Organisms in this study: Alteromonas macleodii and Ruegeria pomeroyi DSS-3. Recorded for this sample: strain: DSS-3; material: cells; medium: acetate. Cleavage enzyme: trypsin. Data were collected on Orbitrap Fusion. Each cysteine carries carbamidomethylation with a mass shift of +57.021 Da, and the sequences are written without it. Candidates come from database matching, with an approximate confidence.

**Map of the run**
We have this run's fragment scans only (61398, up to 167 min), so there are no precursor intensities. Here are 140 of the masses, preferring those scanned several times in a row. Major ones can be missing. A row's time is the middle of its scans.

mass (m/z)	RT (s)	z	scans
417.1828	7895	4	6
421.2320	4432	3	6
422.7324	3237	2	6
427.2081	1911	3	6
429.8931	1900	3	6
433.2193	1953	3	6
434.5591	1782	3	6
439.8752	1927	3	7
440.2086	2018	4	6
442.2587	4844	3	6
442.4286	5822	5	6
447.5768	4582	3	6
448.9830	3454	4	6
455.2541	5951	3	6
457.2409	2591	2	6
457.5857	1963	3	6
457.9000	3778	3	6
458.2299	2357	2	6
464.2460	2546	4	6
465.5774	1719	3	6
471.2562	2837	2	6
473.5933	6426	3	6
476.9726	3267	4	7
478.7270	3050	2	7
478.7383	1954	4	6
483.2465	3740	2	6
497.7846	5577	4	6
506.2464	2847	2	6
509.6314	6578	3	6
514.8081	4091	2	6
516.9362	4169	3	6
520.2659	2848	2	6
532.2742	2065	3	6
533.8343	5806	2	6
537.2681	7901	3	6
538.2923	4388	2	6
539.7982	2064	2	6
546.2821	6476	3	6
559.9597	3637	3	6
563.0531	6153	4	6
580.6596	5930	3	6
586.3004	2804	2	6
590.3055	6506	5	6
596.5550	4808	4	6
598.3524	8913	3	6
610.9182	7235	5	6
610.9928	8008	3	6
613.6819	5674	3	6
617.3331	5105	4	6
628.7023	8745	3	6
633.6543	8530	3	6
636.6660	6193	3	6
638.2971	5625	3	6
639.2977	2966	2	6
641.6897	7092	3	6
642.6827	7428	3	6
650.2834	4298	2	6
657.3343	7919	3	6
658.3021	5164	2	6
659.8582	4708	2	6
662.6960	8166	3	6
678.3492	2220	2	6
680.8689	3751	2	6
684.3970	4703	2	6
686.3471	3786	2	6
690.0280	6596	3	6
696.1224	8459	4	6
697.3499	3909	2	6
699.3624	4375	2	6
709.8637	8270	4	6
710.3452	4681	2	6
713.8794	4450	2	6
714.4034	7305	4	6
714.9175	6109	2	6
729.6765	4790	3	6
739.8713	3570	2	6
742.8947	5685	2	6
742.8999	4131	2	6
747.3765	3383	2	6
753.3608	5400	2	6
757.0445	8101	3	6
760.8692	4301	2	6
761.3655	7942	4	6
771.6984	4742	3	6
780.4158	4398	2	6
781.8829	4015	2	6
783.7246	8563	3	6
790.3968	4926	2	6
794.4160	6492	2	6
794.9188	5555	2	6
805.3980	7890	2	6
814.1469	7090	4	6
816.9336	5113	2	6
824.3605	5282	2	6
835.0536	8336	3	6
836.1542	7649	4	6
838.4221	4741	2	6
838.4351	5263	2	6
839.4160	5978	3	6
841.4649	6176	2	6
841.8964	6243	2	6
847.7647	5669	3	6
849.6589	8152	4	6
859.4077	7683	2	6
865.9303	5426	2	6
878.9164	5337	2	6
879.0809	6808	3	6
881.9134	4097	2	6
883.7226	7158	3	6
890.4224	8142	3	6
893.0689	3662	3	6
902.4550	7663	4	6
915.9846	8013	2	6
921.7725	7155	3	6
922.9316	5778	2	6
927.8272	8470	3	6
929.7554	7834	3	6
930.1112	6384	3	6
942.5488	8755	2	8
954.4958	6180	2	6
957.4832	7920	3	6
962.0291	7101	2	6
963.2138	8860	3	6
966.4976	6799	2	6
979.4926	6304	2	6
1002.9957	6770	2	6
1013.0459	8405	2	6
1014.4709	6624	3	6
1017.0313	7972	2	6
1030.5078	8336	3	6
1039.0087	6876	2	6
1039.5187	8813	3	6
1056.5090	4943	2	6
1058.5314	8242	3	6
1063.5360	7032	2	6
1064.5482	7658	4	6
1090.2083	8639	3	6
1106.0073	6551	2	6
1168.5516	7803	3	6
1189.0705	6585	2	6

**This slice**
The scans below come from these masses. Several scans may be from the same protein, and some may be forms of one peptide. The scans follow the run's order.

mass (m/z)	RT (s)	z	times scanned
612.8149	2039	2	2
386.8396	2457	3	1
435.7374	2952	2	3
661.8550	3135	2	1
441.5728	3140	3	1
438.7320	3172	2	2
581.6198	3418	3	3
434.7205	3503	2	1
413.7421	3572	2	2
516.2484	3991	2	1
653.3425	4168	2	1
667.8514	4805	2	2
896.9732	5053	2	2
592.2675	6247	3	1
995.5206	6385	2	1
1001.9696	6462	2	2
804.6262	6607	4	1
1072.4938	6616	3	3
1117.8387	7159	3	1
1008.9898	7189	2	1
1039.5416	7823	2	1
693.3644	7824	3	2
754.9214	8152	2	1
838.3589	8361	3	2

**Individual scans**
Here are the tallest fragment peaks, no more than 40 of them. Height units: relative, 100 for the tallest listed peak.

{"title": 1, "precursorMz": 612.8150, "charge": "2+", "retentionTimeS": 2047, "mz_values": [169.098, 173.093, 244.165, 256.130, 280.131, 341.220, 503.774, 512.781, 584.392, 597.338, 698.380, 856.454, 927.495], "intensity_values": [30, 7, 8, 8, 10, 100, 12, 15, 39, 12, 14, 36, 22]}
Peptide call: EAPASATAGQPPK
Reliability: near certain
Explained peaks:
internal AP	169.098
a2	173.093
y2	244.165
internal PAS	256.130
b3-H2O	280.131
y3	341.220
y11-H2O^2	503.774
y11^2	512.781
y6	597.338
y7	698.380
y9	856.454
y10	927.495

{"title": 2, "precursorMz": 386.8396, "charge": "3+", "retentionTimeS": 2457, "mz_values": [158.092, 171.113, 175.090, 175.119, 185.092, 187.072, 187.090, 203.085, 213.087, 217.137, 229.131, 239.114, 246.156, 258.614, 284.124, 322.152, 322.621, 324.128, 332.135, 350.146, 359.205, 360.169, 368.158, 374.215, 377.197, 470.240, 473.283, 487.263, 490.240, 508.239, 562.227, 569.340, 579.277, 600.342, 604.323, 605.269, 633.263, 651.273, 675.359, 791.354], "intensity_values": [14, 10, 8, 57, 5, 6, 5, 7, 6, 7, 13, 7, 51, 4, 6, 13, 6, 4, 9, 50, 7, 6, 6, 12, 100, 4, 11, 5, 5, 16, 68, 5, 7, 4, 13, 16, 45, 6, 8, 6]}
Peptide call: ETHPDAMMAR
Reliability: near certain
Explained peaks:
y1-NH3	158.092
internal AM-CO	175.090
y1	175.119
internal DA	187.072
internal AM	203.085
b2-H2O	213.087
y2-NH3	229.131
internal TH	239.114
y2	246.156
internal PDA	284.124
b3-H2O	350.146
y3-NH3	360.169
b3	368.158
y3	377.197
y4	508.239
b5-H2O	562.227
y5	579.277
b6-H2O	633.263
b6	651.273
y7	791.354

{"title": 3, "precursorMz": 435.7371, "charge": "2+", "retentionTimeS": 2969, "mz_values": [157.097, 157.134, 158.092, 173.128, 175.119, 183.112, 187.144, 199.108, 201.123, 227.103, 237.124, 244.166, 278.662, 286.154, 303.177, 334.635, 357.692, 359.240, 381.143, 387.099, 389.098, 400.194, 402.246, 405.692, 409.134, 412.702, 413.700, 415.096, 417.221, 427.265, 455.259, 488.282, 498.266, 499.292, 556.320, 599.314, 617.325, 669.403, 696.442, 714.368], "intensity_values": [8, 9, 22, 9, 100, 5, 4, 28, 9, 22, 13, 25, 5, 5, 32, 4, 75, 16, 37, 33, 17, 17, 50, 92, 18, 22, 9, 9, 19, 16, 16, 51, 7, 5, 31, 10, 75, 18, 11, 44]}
Peptide call: GVPEEAIR
Reliability: near certain
Explained peaks:
b2	157.097
y1-NH3	158.092
y1	175.119
internal PE-CO	199.108
internal PE	227.103
y6^2	357.692
y3	359.240
y4	488.282
y5-H2O	599.314
y5	617.325

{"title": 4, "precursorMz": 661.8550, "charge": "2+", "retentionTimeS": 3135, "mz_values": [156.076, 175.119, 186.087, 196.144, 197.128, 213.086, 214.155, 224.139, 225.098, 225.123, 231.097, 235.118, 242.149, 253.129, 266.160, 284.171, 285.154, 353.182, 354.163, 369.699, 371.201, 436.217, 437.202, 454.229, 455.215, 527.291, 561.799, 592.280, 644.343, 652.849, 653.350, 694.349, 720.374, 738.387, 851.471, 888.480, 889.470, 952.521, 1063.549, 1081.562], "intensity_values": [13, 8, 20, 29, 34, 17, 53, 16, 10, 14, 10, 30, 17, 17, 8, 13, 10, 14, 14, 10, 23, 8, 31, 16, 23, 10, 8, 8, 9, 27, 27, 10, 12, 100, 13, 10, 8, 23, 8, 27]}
Peptide call: QIETLPNGVSHK
Reliability: near certain
Explained peaks:
internal ET-H2O	213.086
a2	214.155
b2-H2O	224.139
internal SH	225.098
b2-NH3	225.123
internal ET	231.097
b2	242.149
y2-H2O	266.160
y2	284.171
b3-H2O	353.182
b3-NH3	354.163
y7^2	369.699
y3	371.201
b4-H2O	454.229
b4-NH3	455.215
y5	527.291
internal PNGVSH	592.280
prec-H2O^2	652.849
prec-H2O^2 13C	653.350
y7-H2O	720.374
y7	738.387
y8	851.471
y10-H2O	1063.549
y10	1081.562

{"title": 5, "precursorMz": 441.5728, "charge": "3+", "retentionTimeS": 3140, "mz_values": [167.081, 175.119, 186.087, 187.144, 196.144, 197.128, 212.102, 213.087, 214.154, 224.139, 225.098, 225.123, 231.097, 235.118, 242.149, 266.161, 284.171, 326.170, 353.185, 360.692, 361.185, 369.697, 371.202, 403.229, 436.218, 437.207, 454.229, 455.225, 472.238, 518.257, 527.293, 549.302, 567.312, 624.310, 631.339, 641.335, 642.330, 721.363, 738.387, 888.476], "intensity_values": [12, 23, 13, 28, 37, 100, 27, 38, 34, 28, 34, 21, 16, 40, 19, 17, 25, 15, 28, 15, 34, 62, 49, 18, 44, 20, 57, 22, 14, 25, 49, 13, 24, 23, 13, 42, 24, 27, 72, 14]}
Same neutral mass as scan 4, in a different charge state and at about the same time. Recurring here: that scan's b2, y2, y3, y5, y7 and y7^2.
Peptide call: QIETLPNGVSHK
Reliability: near certain
Explained peaks:
internal PN	212.102
internal ET-H2O	213.087
a2	214.154
b2-H2O	224.139
internal SH	225.098
b2-NH3	225.123
internal ET	231.097
b2	242.149
y2-H2O	266.161
y2	284.171
b3-H2O	353.185
y7-H2O^2	360.692
y7-NH3^2	361.185
y7^2	369.697
y3	371.202
b4-H2O	454.229
internal PNGVS	455.225
b4	472.238
y5	527.293
b5-H2O	567.312
y6-NH3	624.310
y6	641.335
y7-NH3	721.363
y7	738.387

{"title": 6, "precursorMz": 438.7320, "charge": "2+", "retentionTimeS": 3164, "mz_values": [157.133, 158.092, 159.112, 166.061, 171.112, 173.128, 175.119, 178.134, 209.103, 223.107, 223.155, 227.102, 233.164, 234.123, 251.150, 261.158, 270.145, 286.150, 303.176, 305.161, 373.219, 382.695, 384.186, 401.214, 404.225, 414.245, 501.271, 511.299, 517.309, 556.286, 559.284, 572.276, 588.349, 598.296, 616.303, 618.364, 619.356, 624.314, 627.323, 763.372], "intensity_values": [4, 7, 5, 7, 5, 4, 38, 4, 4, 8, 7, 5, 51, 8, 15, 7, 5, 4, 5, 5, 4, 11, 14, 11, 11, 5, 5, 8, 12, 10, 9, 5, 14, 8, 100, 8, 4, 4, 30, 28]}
Peptide call: LFGGTPER
Reliability: near certain
Explained peaks:
y1-NH3	158.092
y1	175.119
internal PE	227.102
a2	233.164
b2	261.158
y2-H2O	286.150
y3-NH3	384.186
y3	401.214
y5	559.284
y6-H2O	598.296
y6	616.303
y7	763.372

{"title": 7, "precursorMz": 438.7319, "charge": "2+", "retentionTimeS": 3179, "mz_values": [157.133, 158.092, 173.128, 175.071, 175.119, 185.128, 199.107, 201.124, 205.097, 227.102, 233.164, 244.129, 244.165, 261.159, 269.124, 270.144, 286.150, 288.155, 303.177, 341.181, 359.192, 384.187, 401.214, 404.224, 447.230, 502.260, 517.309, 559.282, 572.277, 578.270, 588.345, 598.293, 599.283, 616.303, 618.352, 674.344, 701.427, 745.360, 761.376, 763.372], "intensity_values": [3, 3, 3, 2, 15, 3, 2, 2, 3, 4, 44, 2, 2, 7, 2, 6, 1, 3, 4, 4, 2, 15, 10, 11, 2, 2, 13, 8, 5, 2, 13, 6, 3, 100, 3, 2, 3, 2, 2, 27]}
The same precursor as scan 6 and at about the same time. The peaks in common include scan 6's b2, y1, y3, y5, y6 and y7.
Peptide call: LFGGTPER
Reliability: near certain
Explained peaks:
y1-NH3	158.092
y1	175.119
internal TP	199.107
internal FG	205.097
internal PE	227.102
a2	233.164
b2	261.159
y2-H2O	286.150
y3-NH3	384.187
y3	401.214
y4	502.260
y5	559.282
y6-H2O	598.293
y6-NH3	599.283
y6	616.303
y7-H2O	745.360
y7	763.372

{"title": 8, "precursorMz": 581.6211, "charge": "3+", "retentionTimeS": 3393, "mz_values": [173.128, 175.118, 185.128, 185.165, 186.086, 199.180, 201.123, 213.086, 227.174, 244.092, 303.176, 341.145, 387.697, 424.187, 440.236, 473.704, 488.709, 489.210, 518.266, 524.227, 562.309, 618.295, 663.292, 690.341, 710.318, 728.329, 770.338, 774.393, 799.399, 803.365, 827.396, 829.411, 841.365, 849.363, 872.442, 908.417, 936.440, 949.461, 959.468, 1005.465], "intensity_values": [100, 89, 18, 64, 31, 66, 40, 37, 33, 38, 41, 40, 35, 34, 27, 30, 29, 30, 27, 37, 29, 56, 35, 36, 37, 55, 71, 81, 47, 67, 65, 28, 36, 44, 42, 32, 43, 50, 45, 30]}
Peptide call: unidentified

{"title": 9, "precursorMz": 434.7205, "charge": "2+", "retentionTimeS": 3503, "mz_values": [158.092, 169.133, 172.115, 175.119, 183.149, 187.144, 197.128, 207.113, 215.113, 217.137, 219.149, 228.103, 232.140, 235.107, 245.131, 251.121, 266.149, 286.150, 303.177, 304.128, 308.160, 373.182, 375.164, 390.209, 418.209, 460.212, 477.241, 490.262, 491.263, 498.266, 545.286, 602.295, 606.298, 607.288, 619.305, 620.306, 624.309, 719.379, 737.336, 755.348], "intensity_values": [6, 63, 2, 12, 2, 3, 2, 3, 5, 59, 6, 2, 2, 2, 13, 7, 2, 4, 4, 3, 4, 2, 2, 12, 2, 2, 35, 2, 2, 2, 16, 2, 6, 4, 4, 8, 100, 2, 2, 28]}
Peptide call: IMFSSAGR
Reliability: near certain
Explained peaks:
y1-NH3	158.092
y1	175.119
internal FS-CO	207.113
y2-NH3	215.113
a2	217.137
y2	232.140
internal FS	235.107
b2	245.131
y3-NH3	286.150
y3	303.177
y4-NH3	373.182
y4	390.209
y5-NH3	460.212
y5	477.241
y6-H2O	606.298
y6-NH3	607.288
y6	624.309
y7-H2O	737.336
y7	755.348

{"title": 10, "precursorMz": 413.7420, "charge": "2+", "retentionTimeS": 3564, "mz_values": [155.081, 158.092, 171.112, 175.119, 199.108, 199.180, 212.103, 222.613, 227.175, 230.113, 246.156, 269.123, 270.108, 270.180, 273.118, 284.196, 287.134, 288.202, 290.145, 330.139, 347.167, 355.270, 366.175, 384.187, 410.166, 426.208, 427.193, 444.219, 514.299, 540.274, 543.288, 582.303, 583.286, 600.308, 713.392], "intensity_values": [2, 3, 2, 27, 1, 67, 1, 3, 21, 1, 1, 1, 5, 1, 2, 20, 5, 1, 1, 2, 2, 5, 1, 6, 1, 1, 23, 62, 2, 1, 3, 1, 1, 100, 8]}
Peptide call: LIGVPGDR
Reliability: near certain
Explained peaks:
internal PG	155.081
y1-NH3	158.092
internal IG	171.112
y1	175.119
a2	199.180
y4^2	222.613
b2	227.175
internal PGD	270.108
internal IGV	270.180
y2-NH3	273.118
b3	284.196
y2	290.145
y3-NH3	330.139
y3	347.167
y4-H2O	426.208
y4-NH3	427.193
y4	444.219
y5	543.288
y6-H2O	582.303
y6-NH3	583.286
y6	600.308
y7	713.392

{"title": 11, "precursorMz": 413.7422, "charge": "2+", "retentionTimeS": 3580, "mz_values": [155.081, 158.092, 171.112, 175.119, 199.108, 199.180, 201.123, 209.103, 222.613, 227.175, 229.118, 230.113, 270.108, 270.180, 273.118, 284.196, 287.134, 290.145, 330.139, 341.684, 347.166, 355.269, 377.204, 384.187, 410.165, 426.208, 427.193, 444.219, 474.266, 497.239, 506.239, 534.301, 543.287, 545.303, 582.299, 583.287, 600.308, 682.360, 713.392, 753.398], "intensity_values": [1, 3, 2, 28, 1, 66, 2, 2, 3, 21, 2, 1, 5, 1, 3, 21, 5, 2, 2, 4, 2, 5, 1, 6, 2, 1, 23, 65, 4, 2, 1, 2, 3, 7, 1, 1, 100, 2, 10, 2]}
Same precursor as scan 10 and at about the same time. Shared peaks include scan 10's y1, y2, y3, y4, y4^2, y5, y6 and y7.
Peptide call: LIGVPGDR
Reliability: near certain
Explained peaks:
internal PG	155.081
y1-NH3	158.092
internal IG	171.112
y1	175.119
a2	199.180
y4^2	222.613
b2	227.175
internal PGD	270.108
internal IGV	270.180
y2-NH3	273.118
b3	284.196
y2	290.145
y3-NH3	330.139
y3	347.166
y4-H2O	426.208
y4-NH3	427.193
y4	444.219
y5	543.287
y6-H2O	582.299
y6-NH3	583.287
y6	600.308
y7	713.392

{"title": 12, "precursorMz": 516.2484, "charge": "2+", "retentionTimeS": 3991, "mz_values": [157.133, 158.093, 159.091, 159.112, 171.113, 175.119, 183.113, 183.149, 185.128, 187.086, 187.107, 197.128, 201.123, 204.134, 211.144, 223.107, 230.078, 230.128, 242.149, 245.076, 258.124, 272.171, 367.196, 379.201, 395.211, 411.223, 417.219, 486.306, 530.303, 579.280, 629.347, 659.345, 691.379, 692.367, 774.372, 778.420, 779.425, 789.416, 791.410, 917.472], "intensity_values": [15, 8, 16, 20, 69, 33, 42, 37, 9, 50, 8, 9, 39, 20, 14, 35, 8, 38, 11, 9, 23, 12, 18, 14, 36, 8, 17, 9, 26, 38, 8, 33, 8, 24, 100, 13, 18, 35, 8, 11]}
Peptide call: AWDELNGAR
Reliability: near certain
Explained peaks:
y1-NH3	158.093
imm. W	159.091
y1	175.119
a2	230.128
b2	258.124
y4	417.219
y5	530.303
y6	659.345
y7	774.372
Probably mixed in: LGAPIAETMK, 2+, precursor 515.78. Ions: b2 171.113, b3 242.149, y3 379.201, y5 579.280, y6 692.367, y7 789.416, y9 917.472

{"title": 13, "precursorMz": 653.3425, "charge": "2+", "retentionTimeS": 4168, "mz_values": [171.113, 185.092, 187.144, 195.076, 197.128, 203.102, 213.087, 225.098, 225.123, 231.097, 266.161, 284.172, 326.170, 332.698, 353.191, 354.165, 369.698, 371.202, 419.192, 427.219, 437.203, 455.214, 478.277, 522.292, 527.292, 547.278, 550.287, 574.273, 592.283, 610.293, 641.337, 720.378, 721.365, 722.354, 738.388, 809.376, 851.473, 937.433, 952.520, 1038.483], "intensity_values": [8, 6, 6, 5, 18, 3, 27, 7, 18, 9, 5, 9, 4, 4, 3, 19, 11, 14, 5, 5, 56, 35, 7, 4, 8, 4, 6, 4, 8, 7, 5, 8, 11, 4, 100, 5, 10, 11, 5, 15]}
Relative to scan 4, the neutral mass is about 17.03 Da lighter. Recurring here: that scan's y2, y3, y5, y7, y7^2 and y8. Moved by the same mass: scan 4's b2 to 225.123.
Peptide call: [Gln->pyro-Glu]-QIETLPNGVSHK
Reliability: near certain
Explained peaks:
a2	197.128
internal ET-CO	203.102
internal ET-H2O	213.087
internal SH	225.098
b2	225.123
internal ET	231.097
y2-H2O	266.161
y2	284.172
a3	326.170
y3-H2O	353.191
b3	354.165
y7^2	369.698
y3	371.202
a4	427.219
b4-H2O	437.203
b4	455.214
y5	527.292
b5-H2O	550.287
internal PNGVSH	592.283
y6	641.337
y7-H2O	720.378
y7-NH3	721.365
y7	738.388
y8	851.473
y9	952.520
Probably mixed in: VAVTGASEDGVFR, 2+, precursor 654.33. Ions: b2 171.113, y4 478.277, y7 809.376, y9 937.433, y10 1038.483

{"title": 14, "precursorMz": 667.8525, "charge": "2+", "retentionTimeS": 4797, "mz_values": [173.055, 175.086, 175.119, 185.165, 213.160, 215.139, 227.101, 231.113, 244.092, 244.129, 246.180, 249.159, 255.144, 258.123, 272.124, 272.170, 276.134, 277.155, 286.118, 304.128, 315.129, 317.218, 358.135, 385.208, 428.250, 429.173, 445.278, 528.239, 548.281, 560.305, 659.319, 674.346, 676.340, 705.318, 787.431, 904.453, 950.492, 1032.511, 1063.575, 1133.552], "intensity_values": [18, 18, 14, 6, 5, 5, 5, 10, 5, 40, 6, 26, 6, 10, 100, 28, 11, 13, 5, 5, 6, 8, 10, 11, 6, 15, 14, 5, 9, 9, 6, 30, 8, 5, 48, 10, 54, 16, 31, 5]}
Peptide call: DGVLYINDQAVK
Reliability: near certain
Explained peaks:
b2	173.055
internal VL-CO	185.165
internal VL	213.160
internal DQ	244.092
a3	244.129
y2	246.180
internal LY-CO	249.159
b3	272.124
internal LY	277.155
internal DQA	315.129
y3	317.218
internal NDQ	358.135
b4	385.208
y4-NH3	428.250
internal NDQA	429.173
y4	445.278
y5	560.305
y6	674.346
y7	787.431
y8	950.492
y9	1063.575

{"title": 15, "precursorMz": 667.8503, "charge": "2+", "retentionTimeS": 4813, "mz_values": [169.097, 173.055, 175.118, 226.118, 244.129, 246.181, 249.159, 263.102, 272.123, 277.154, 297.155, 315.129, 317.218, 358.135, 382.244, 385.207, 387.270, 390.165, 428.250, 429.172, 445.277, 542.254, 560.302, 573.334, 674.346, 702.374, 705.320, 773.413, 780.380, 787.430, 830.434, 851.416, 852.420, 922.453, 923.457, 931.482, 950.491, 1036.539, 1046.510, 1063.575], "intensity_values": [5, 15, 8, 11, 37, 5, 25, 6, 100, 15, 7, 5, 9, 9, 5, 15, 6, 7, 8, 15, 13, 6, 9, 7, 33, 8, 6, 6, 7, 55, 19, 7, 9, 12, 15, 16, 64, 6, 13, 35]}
The same precursor as scan 14 and at about the same time. Shared peaks include that scan's y2, y3, y4, y5, y6, y7, y8 and y9.
Peptide call: DGVLYINDQAVK
Reliability: near certain
Explained peaks:
b2	173.055
a3	244.129
y2	246.181
internal LY-CO	249.159
b3	272.123
internal LY	277.154
internal DQA	315.129
y3	317.218
internal NDQ	358.135
b4	385.207
y4-NH3	428.250
internal NDQA	429.172
y4	445.277
y5	560.302
y6	674.346
y7	787.430
y8	950.491
y9	1063.575

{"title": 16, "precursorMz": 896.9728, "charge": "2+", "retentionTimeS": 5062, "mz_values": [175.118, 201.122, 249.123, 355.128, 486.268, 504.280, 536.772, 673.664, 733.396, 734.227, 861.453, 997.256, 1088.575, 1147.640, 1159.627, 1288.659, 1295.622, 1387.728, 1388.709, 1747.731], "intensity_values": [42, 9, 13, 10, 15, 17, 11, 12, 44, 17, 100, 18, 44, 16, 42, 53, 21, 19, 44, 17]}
Peptide call: not identified

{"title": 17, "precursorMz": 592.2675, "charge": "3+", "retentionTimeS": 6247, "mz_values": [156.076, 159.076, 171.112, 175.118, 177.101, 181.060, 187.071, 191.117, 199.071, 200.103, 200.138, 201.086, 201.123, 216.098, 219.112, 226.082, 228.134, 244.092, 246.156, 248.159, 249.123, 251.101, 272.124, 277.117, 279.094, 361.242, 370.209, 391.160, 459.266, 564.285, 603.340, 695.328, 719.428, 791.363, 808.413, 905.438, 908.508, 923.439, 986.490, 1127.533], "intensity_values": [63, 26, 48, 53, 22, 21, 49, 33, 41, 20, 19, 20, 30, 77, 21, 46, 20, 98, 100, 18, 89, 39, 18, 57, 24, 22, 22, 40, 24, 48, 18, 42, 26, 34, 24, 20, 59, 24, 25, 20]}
Peptide call: no confident match

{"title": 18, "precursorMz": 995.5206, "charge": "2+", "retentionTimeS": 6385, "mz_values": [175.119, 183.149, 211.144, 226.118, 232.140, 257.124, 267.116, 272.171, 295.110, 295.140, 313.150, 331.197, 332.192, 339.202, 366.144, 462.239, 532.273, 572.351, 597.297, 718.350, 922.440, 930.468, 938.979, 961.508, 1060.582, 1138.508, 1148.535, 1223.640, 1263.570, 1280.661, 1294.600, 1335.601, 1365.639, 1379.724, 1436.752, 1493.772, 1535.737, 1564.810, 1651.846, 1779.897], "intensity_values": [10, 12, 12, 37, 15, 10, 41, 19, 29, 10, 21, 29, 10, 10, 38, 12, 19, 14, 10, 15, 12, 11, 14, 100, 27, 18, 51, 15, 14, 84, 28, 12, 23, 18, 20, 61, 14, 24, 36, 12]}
Peptide call: LPQSAGGVGYVPYENLIGR
Reliability: near certain
Explained peaks:
y1	175.119
a2	183.149
b2	211.144
internal PQ	226.118
y2	232.140
internal PQS-H2O	295.140
internal PQS	313.150
b3	339.202
y5	572.351
b10	930.468
y18^2	938.979
y8	961.508
y9	1060.582
y10	1223.640
y11	1280.661
y12	1379.724
y13	1436.752
y14	1493.772
y15	1564.810
y16	1651.846
y17	1779.897
Probably mixed in: MYAASMADPEGFWAEQGK, 2+, precursor 994.93. Ions: b2 295.110, y3 332.192, y5 532.273, y6 718.350, y8 922.440, y10 1148.535, y11 1263.570

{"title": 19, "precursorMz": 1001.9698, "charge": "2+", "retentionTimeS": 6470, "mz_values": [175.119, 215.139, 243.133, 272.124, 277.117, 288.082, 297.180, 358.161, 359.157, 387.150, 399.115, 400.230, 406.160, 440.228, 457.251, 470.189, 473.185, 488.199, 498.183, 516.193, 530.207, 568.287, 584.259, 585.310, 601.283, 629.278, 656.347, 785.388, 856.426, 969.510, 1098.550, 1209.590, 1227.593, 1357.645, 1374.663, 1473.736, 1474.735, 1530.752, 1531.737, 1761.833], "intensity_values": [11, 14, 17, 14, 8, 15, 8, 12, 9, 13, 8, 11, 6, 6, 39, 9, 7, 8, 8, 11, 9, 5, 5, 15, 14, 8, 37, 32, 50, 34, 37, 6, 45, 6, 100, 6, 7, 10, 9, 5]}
Peptide call: LEDDGVFEELAEAQGPQR
Reliability: near certain
Explained peaks:
y1	175.119
a2	215.139
b2	243.133
internal DGV	272.124
internal FE	277.117
internal DDG	288.082
b3	358.161
internal DDGV	387.150
y3	400.230
internal FEE	406.160
y4-NH3	440.228
y4	457.251
b4	473.185
b5	530.207
y5-NH3	568.287
y5	585.310
a6	601.283
b6	629.278
y6	656.347
y7	785.388
y8	856.426
y9	969.510
y10	1098.550
y11-H2O	1209.590
y11	1227.593
y12-NH3	1357.645
y12	1374.663
y13	1473.736
y13 13C	1474.735
y14	1530.752

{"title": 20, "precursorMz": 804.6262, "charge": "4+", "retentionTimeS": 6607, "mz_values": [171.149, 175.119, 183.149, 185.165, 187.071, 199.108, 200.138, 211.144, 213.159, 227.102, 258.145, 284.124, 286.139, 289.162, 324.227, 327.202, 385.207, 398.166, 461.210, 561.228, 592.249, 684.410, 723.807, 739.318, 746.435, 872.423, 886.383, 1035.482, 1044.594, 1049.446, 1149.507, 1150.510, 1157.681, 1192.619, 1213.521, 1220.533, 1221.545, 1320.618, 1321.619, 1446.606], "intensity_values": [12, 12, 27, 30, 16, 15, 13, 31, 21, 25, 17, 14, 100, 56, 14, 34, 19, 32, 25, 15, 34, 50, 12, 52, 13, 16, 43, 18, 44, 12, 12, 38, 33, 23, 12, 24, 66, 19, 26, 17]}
Peptide call: IVNIGNQASDHTGVYTVPEGNYFFMGDNR
Reliability: very likely
Explained peaks:
y1	175.119
a2	185.165
b2	213.159
internal TGV	258.145
internal PEG	284.124
y2	289.162
b3	327.202
internal PEGN	398.166
y4	461.210
internal PEGNY	561.228
y5	592.249
y12^2	723.807
y6	739.318
y7	886.383
y8	1049.446
y12	1446.606

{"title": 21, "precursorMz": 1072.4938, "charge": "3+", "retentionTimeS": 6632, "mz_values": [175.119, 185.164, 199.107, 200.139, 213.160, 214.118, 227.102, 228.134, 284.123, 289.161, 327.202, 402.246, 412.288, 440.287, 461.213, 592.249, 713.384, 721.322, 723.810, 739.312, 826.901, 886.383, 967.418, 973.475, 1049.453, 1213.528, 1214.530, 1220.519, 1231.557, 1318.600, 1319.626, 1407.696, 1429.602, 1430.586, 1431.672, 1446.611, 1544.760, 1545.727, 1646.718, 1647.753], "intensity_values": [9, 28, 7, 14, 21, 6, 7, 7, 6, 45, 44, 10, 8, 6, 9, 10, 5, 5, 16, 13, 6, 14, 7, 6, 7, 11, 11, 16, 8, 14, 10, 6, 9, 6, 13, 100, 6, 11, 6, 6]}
Same neutral mass as scan 20, in a different charge state and at about the same time. The peaks in common include that scan's y2, y4, y5, y6, y7, y8, y12 and y12^2.
Peptide call: IVNIGNQASDHTGVYTVPEGNYFFMGDNR
Reliability: very likely
Explained peaks:
y1	175.119
a2	185.164
internal PE-CO	199.107
internal NI-CO	200.139
b2	213.160
internal VN	214.118
internal PE	227.102
internal NI	228.134
internal PEG	284.123
y2	289.161
b3	327.202
a4	412.288
b4	440.287
y4	461.213
y5	592.249
y12^2	723.810
y6	739.312
b16-H2O^2	826.901
y7	886.383
y8	1049.453
y10	1220.519
y12-NH3	1429.602
y12	1446.611
y14	1646.718

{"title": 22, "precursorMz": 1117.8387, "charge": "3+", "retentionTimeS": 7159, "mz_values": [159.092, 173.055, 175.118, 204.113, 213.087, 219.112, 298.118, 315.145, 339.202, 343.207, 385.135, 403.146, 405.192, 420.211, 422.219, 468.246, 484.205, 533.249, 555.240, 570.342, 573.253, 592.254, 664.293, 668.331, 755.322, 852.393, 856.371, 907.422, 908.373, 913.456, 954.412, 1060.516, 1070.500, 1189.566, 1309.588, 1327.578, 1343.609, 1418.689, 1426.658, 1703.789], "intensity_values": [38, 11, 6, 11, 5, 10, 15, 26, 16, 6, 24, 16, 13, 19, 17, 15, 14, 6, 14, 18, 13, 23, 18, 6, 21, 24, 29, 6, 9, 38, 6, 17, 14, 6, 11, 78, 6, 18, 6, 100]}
Peptide call: unidentified

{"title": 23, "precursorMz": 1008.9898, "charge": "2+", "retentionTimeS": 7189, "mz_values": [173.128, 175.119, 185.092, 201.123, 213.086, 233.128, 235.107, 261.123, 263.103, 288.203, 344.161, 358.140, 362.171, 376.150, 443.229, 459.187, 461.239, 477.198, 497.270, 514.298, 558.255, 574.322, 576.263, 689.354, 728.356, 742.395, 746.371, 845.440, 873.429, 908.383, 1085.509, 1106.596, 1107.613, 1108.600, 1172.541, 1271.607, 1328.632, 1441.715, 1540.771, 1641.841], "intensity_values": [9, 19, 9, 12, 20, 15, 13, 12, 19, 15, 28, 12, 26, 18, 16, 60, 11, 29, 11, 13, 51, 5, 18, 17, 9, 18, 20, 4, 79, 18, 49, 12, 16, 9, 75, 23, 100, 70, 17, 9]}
Peptide call: DPYTVLGVSPDMPMPEIR
Reliability: near certain
Explained peaks:
internal TV-CO	173.128
y1	175.119
a2	185.092
internal TV	201.123
b2	213.086
internal PY-CO	233.128
internal PY	261.123
y2	288.203
internal PYT-H2O	344.161
b3-H2O	358.140
internal PYT	362.171
b3	376.150
b4-H2O	459.187
internal PYTV	461.239
b4	477.198
y4-NH3	497.270
y4	514.298
b5-H2O	558.255
internal PYTVL	574.322
b5	576.263
b6	689.354
b7-H2O	728.356
y6	742.395
b7	746.371
b8	845.440
y7	873.429
y9	1085.509
y10	1172.541
y11	1271.607
y12	1328.632
y13	1441.715
y14	1540.771
y15	1641.841

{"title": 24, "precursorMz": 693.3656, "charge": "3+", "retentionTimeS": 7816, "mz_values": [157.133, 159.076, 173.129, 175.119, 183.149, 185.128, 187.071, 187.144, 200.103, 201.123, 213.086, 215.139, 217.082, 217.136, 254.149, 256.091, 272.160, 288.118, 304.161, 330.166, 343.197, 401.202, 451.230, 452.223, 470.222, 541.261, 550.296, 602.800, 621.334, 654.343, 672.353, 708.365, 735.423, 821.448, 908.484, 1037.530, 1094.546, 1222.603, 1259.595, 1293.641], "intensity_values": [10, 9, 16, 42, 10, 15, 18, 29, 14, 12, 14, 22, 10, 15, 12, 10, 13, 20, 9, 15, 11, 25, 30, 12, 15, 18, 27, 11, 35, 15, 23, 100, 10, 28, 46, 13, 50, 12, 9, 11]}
Peptide call: ITDALSALAQGESLSAVFER
Reliability: near certain
Explained peaks:
internal AL-CO	157.133
internal SA	159.076
internal LS-CO	173.129
y1	175.119
internal AL	185.128
internal DA	187.071
a2	187.144
internal AQ	200.103
internal LS	201.123
b2	215.139
internal TD	217.082
internal ALS-H2O	254.149
internal ALS	272.160
internal TDA	288.118
y2	304.161
b3	330.166
internal ALSA	343.197
b4	401.202
y3	451.230
y4	550.296
y11-H2O^2	602.800
y5	621.334
b7-H2O	654.343
b7	672.353
y6	708.365
y7	821.448
y8	908.484
y9	1037.530
y10	1094.546
y11	1222.603
y12	1293.641

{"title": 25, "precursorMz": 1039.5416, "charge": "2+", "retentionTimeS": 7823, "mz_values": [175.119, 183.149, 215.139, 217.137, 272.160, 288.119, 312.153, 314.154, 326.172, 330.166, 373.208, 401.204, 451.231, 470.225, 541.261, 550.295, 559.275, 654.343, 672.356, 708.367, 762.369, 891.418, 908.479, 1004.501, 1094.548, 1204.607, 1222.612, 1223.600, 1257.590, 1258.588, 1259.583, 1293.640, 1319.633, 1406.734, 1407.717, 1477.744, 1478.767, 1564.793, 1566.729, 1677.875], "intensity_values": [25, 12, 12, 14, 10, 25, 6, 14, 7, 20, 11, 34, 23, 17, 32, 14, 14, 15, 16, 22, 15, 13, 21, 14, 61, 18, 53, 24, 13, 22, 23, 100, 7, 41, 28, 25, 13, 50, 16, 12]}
Same neutral mass as scan 24, at another charge and at about the same time. Shared peaks include scan 24's y1, y3, y4, y6, y8, y10, y11 and y12.
Peptide call: ITDALSALAQGESLSAVFER
Reliability: near certain
Explained peaks:
y1	175.119
b2	215.139
internal ALS	272.160
internal TDA	288.119
b3-H2O	312.153
b3	330.166
a4	373.208
b4	401.204
y3	451.231
y4	550.295
b7-H2O	654.343
b7	672.356
y6	708.367
y8	908.479
y10	1094.548
y11-H2O	1204.607
y11	1222.612
y12	1293.640
y13	1406.734
y15	1564.793
y16	1677.875

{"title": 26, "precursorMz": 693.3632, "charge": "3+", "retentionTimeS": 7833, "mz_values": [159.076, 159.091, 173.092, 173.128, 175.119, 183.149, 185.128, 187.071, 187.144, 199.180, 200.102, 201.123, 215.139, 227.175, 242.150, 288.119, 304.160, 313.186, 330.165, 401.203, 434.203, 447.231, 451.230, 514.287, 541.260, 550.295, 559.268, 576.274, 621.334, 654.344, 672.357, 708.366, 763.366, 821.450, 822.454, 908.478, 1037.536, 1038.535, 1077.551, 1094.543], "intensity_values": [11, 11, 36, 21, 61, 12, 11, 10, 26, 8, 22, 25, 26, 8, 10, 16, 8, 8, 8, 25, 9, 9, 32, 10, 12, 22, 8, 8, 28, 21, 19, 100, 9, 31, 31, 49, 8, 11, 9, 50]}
Same neutral mass as scan 25, at another charge and at about the same time. Shared peaks include that scan's b4, b7, y1, y3, y4, y6, y8 and y10.
Peptide call: ITDALSALAQGESLSAVFER
Reliability: near certain
Explained peaks:
internal SA	159.076
internal LS-CO	173.128
y1	175.119
internal AL	185.128
internal DA	187.071
a2	187.144
internal AQ	200.102
internal LS	201.123
b2	215.139
internal TDA	288.119
y2	304.160
internal LAQ	313.186
b3	330.165
b4	401.203
y3-NH3	434.203
y3	451.230
b5	514.287
y4	550.295
y5	621.334
b7-H2O	654.344
b7	672.357
y6	708.366
y7	821.450
y7 13C	822.454
y8	908.478
y10	1094.543

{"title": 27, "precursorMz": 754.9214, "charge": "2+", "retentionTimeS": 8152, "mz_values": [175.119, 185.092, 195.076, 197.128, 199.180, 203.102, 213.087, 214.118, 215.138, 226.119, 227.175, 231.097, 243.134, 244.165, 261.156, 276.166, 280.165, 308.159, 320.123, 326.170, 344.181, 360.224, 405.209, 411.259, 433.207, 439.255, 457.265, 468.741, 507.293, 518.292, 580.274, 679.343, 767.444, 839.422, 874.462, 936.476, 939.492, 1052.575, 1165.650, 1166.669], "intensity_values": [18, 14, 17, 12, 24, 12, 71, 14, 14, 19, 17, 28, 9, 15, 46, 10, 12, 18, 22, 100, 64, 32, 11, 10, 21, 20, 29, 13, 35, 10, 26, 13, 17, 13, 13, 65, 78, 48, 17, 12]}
Peptide call: ETLLIGDFLFVNK
Reliability: near certain
Explained peaks:
internal TL-H2O	197.128
internal LL-CO	199.180
a2	203.102
b2-H2O	213.087
internal VN	214.118
internal TL	215.138
internal LL	227.175
b2	231.097
y2	261.156
internal GDF	320.123
b3-H2O	326.170
b3	344.181
y3	360.224
internal IGDF	433.207
b4-H2O	439.255
b4	457.265
y4	507.293
y6	767.444
y8	939.492
y9	1052.575
y10	1165.650

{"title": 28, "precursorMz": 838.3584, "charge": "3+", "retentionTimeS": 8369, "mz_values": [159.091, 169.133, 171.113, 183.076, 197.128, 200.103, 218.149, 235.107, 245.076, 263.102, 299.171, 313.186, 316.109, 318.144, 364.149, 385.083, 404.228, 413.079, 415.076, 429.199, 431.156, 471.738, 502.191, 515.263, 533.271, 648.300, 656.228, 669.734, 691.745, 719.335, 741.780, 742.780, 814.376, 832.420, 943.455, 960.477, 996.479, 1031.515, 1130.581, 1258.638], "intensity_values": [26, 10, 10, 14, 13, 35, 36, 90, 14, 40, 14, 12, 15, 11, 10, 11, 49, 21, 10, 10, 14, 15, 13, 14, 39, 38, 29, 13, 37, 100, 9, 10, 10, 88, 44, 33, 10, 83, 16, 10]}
Peptide call: unidentified

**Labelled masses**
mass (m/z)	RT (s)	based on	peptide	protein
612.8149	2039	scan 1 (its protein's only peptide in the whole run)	EAPASATAGQPPK	DsrE/DsrF-like family protein (Q5LT00) (rests on one peptide)
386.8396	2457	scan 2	ETHPDAMMAR	DnaJ-like protein DjlA, putative (Q5LUE6)
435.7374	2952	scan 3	GVPEEAIR	DnaJ-like protein DjlA, putative (Q5LUE6)
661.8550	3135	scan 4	QIETLPNGVSHK	lepB
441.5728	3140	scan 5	QIETLPNGVSHK	lepB
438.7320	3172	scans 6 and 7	LFGGTPER	lepB
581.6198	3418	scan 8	unknown	-
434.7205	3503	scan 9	IMFSSAGR	lepB
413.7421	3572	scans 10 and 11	LIGVPGDR	lepB
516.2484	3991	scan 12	AWDELNGAR	DnaJ-like protein DjlA, putative (Q5LUE6)
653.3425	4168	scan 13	[Gln->pyro-Glu]-QIETLPNGVSHK	lepB
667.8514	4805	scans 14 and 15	DGVLYINDQAVK	lepB
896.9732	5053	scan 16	unknown	-
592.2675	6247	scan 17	unknown	-
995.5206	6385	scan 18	LPQSAGGVGYVPYENLIGR	lepB
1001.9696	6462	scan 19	LEDDGVFEELAEAQGPQR	lepB
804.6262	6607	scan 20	IVNIGNQASDHTGVYTVPEGNYFFMGDNR	lepB
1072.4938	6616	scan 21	IVNIGNQASDHTGVYTVPEGNYFFMGDNR	lepB
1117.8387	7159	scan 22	unknown	-
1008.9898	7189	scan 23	DPYTVLGVSPDMPMPEIR	DnaJ-like protein DjlA, putative (Q5LUE6)
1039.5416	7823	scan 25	ITDALSALAQGESLSAVFER	DnaJ-like protein DjlA, putative (Q5LUE6)
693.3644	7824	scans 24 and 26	ITDALSALAQGESLSAVFER	DnaJ-like protein DjlA, putative (Q5LUE6)
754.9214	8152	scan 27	ETLLIGDFLFVNK	lepB
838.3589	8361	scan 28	unknown	-

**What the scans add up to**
- Scans 2, 3, 12, 23, 24, 25 and 26: 5 peptides of DnaJ-like protein DjlA, putative (SPO1108, Q5LUE6). These scans cover residues 7-26, 162-179, 188-205 and 217-225 of its 226 residues.
- Scans 4, 5, 6, 7, 9, 10, 11, 13, 14, 15, 18, 19, 20, 21 and 27: 9 peptides of Signal peptidase I (lepB, Q5LNK4). These scans cover residues 46-58, 96-103, 122-129, 134-163, 184-224, 232-250 and 254-261 of its 279 residues.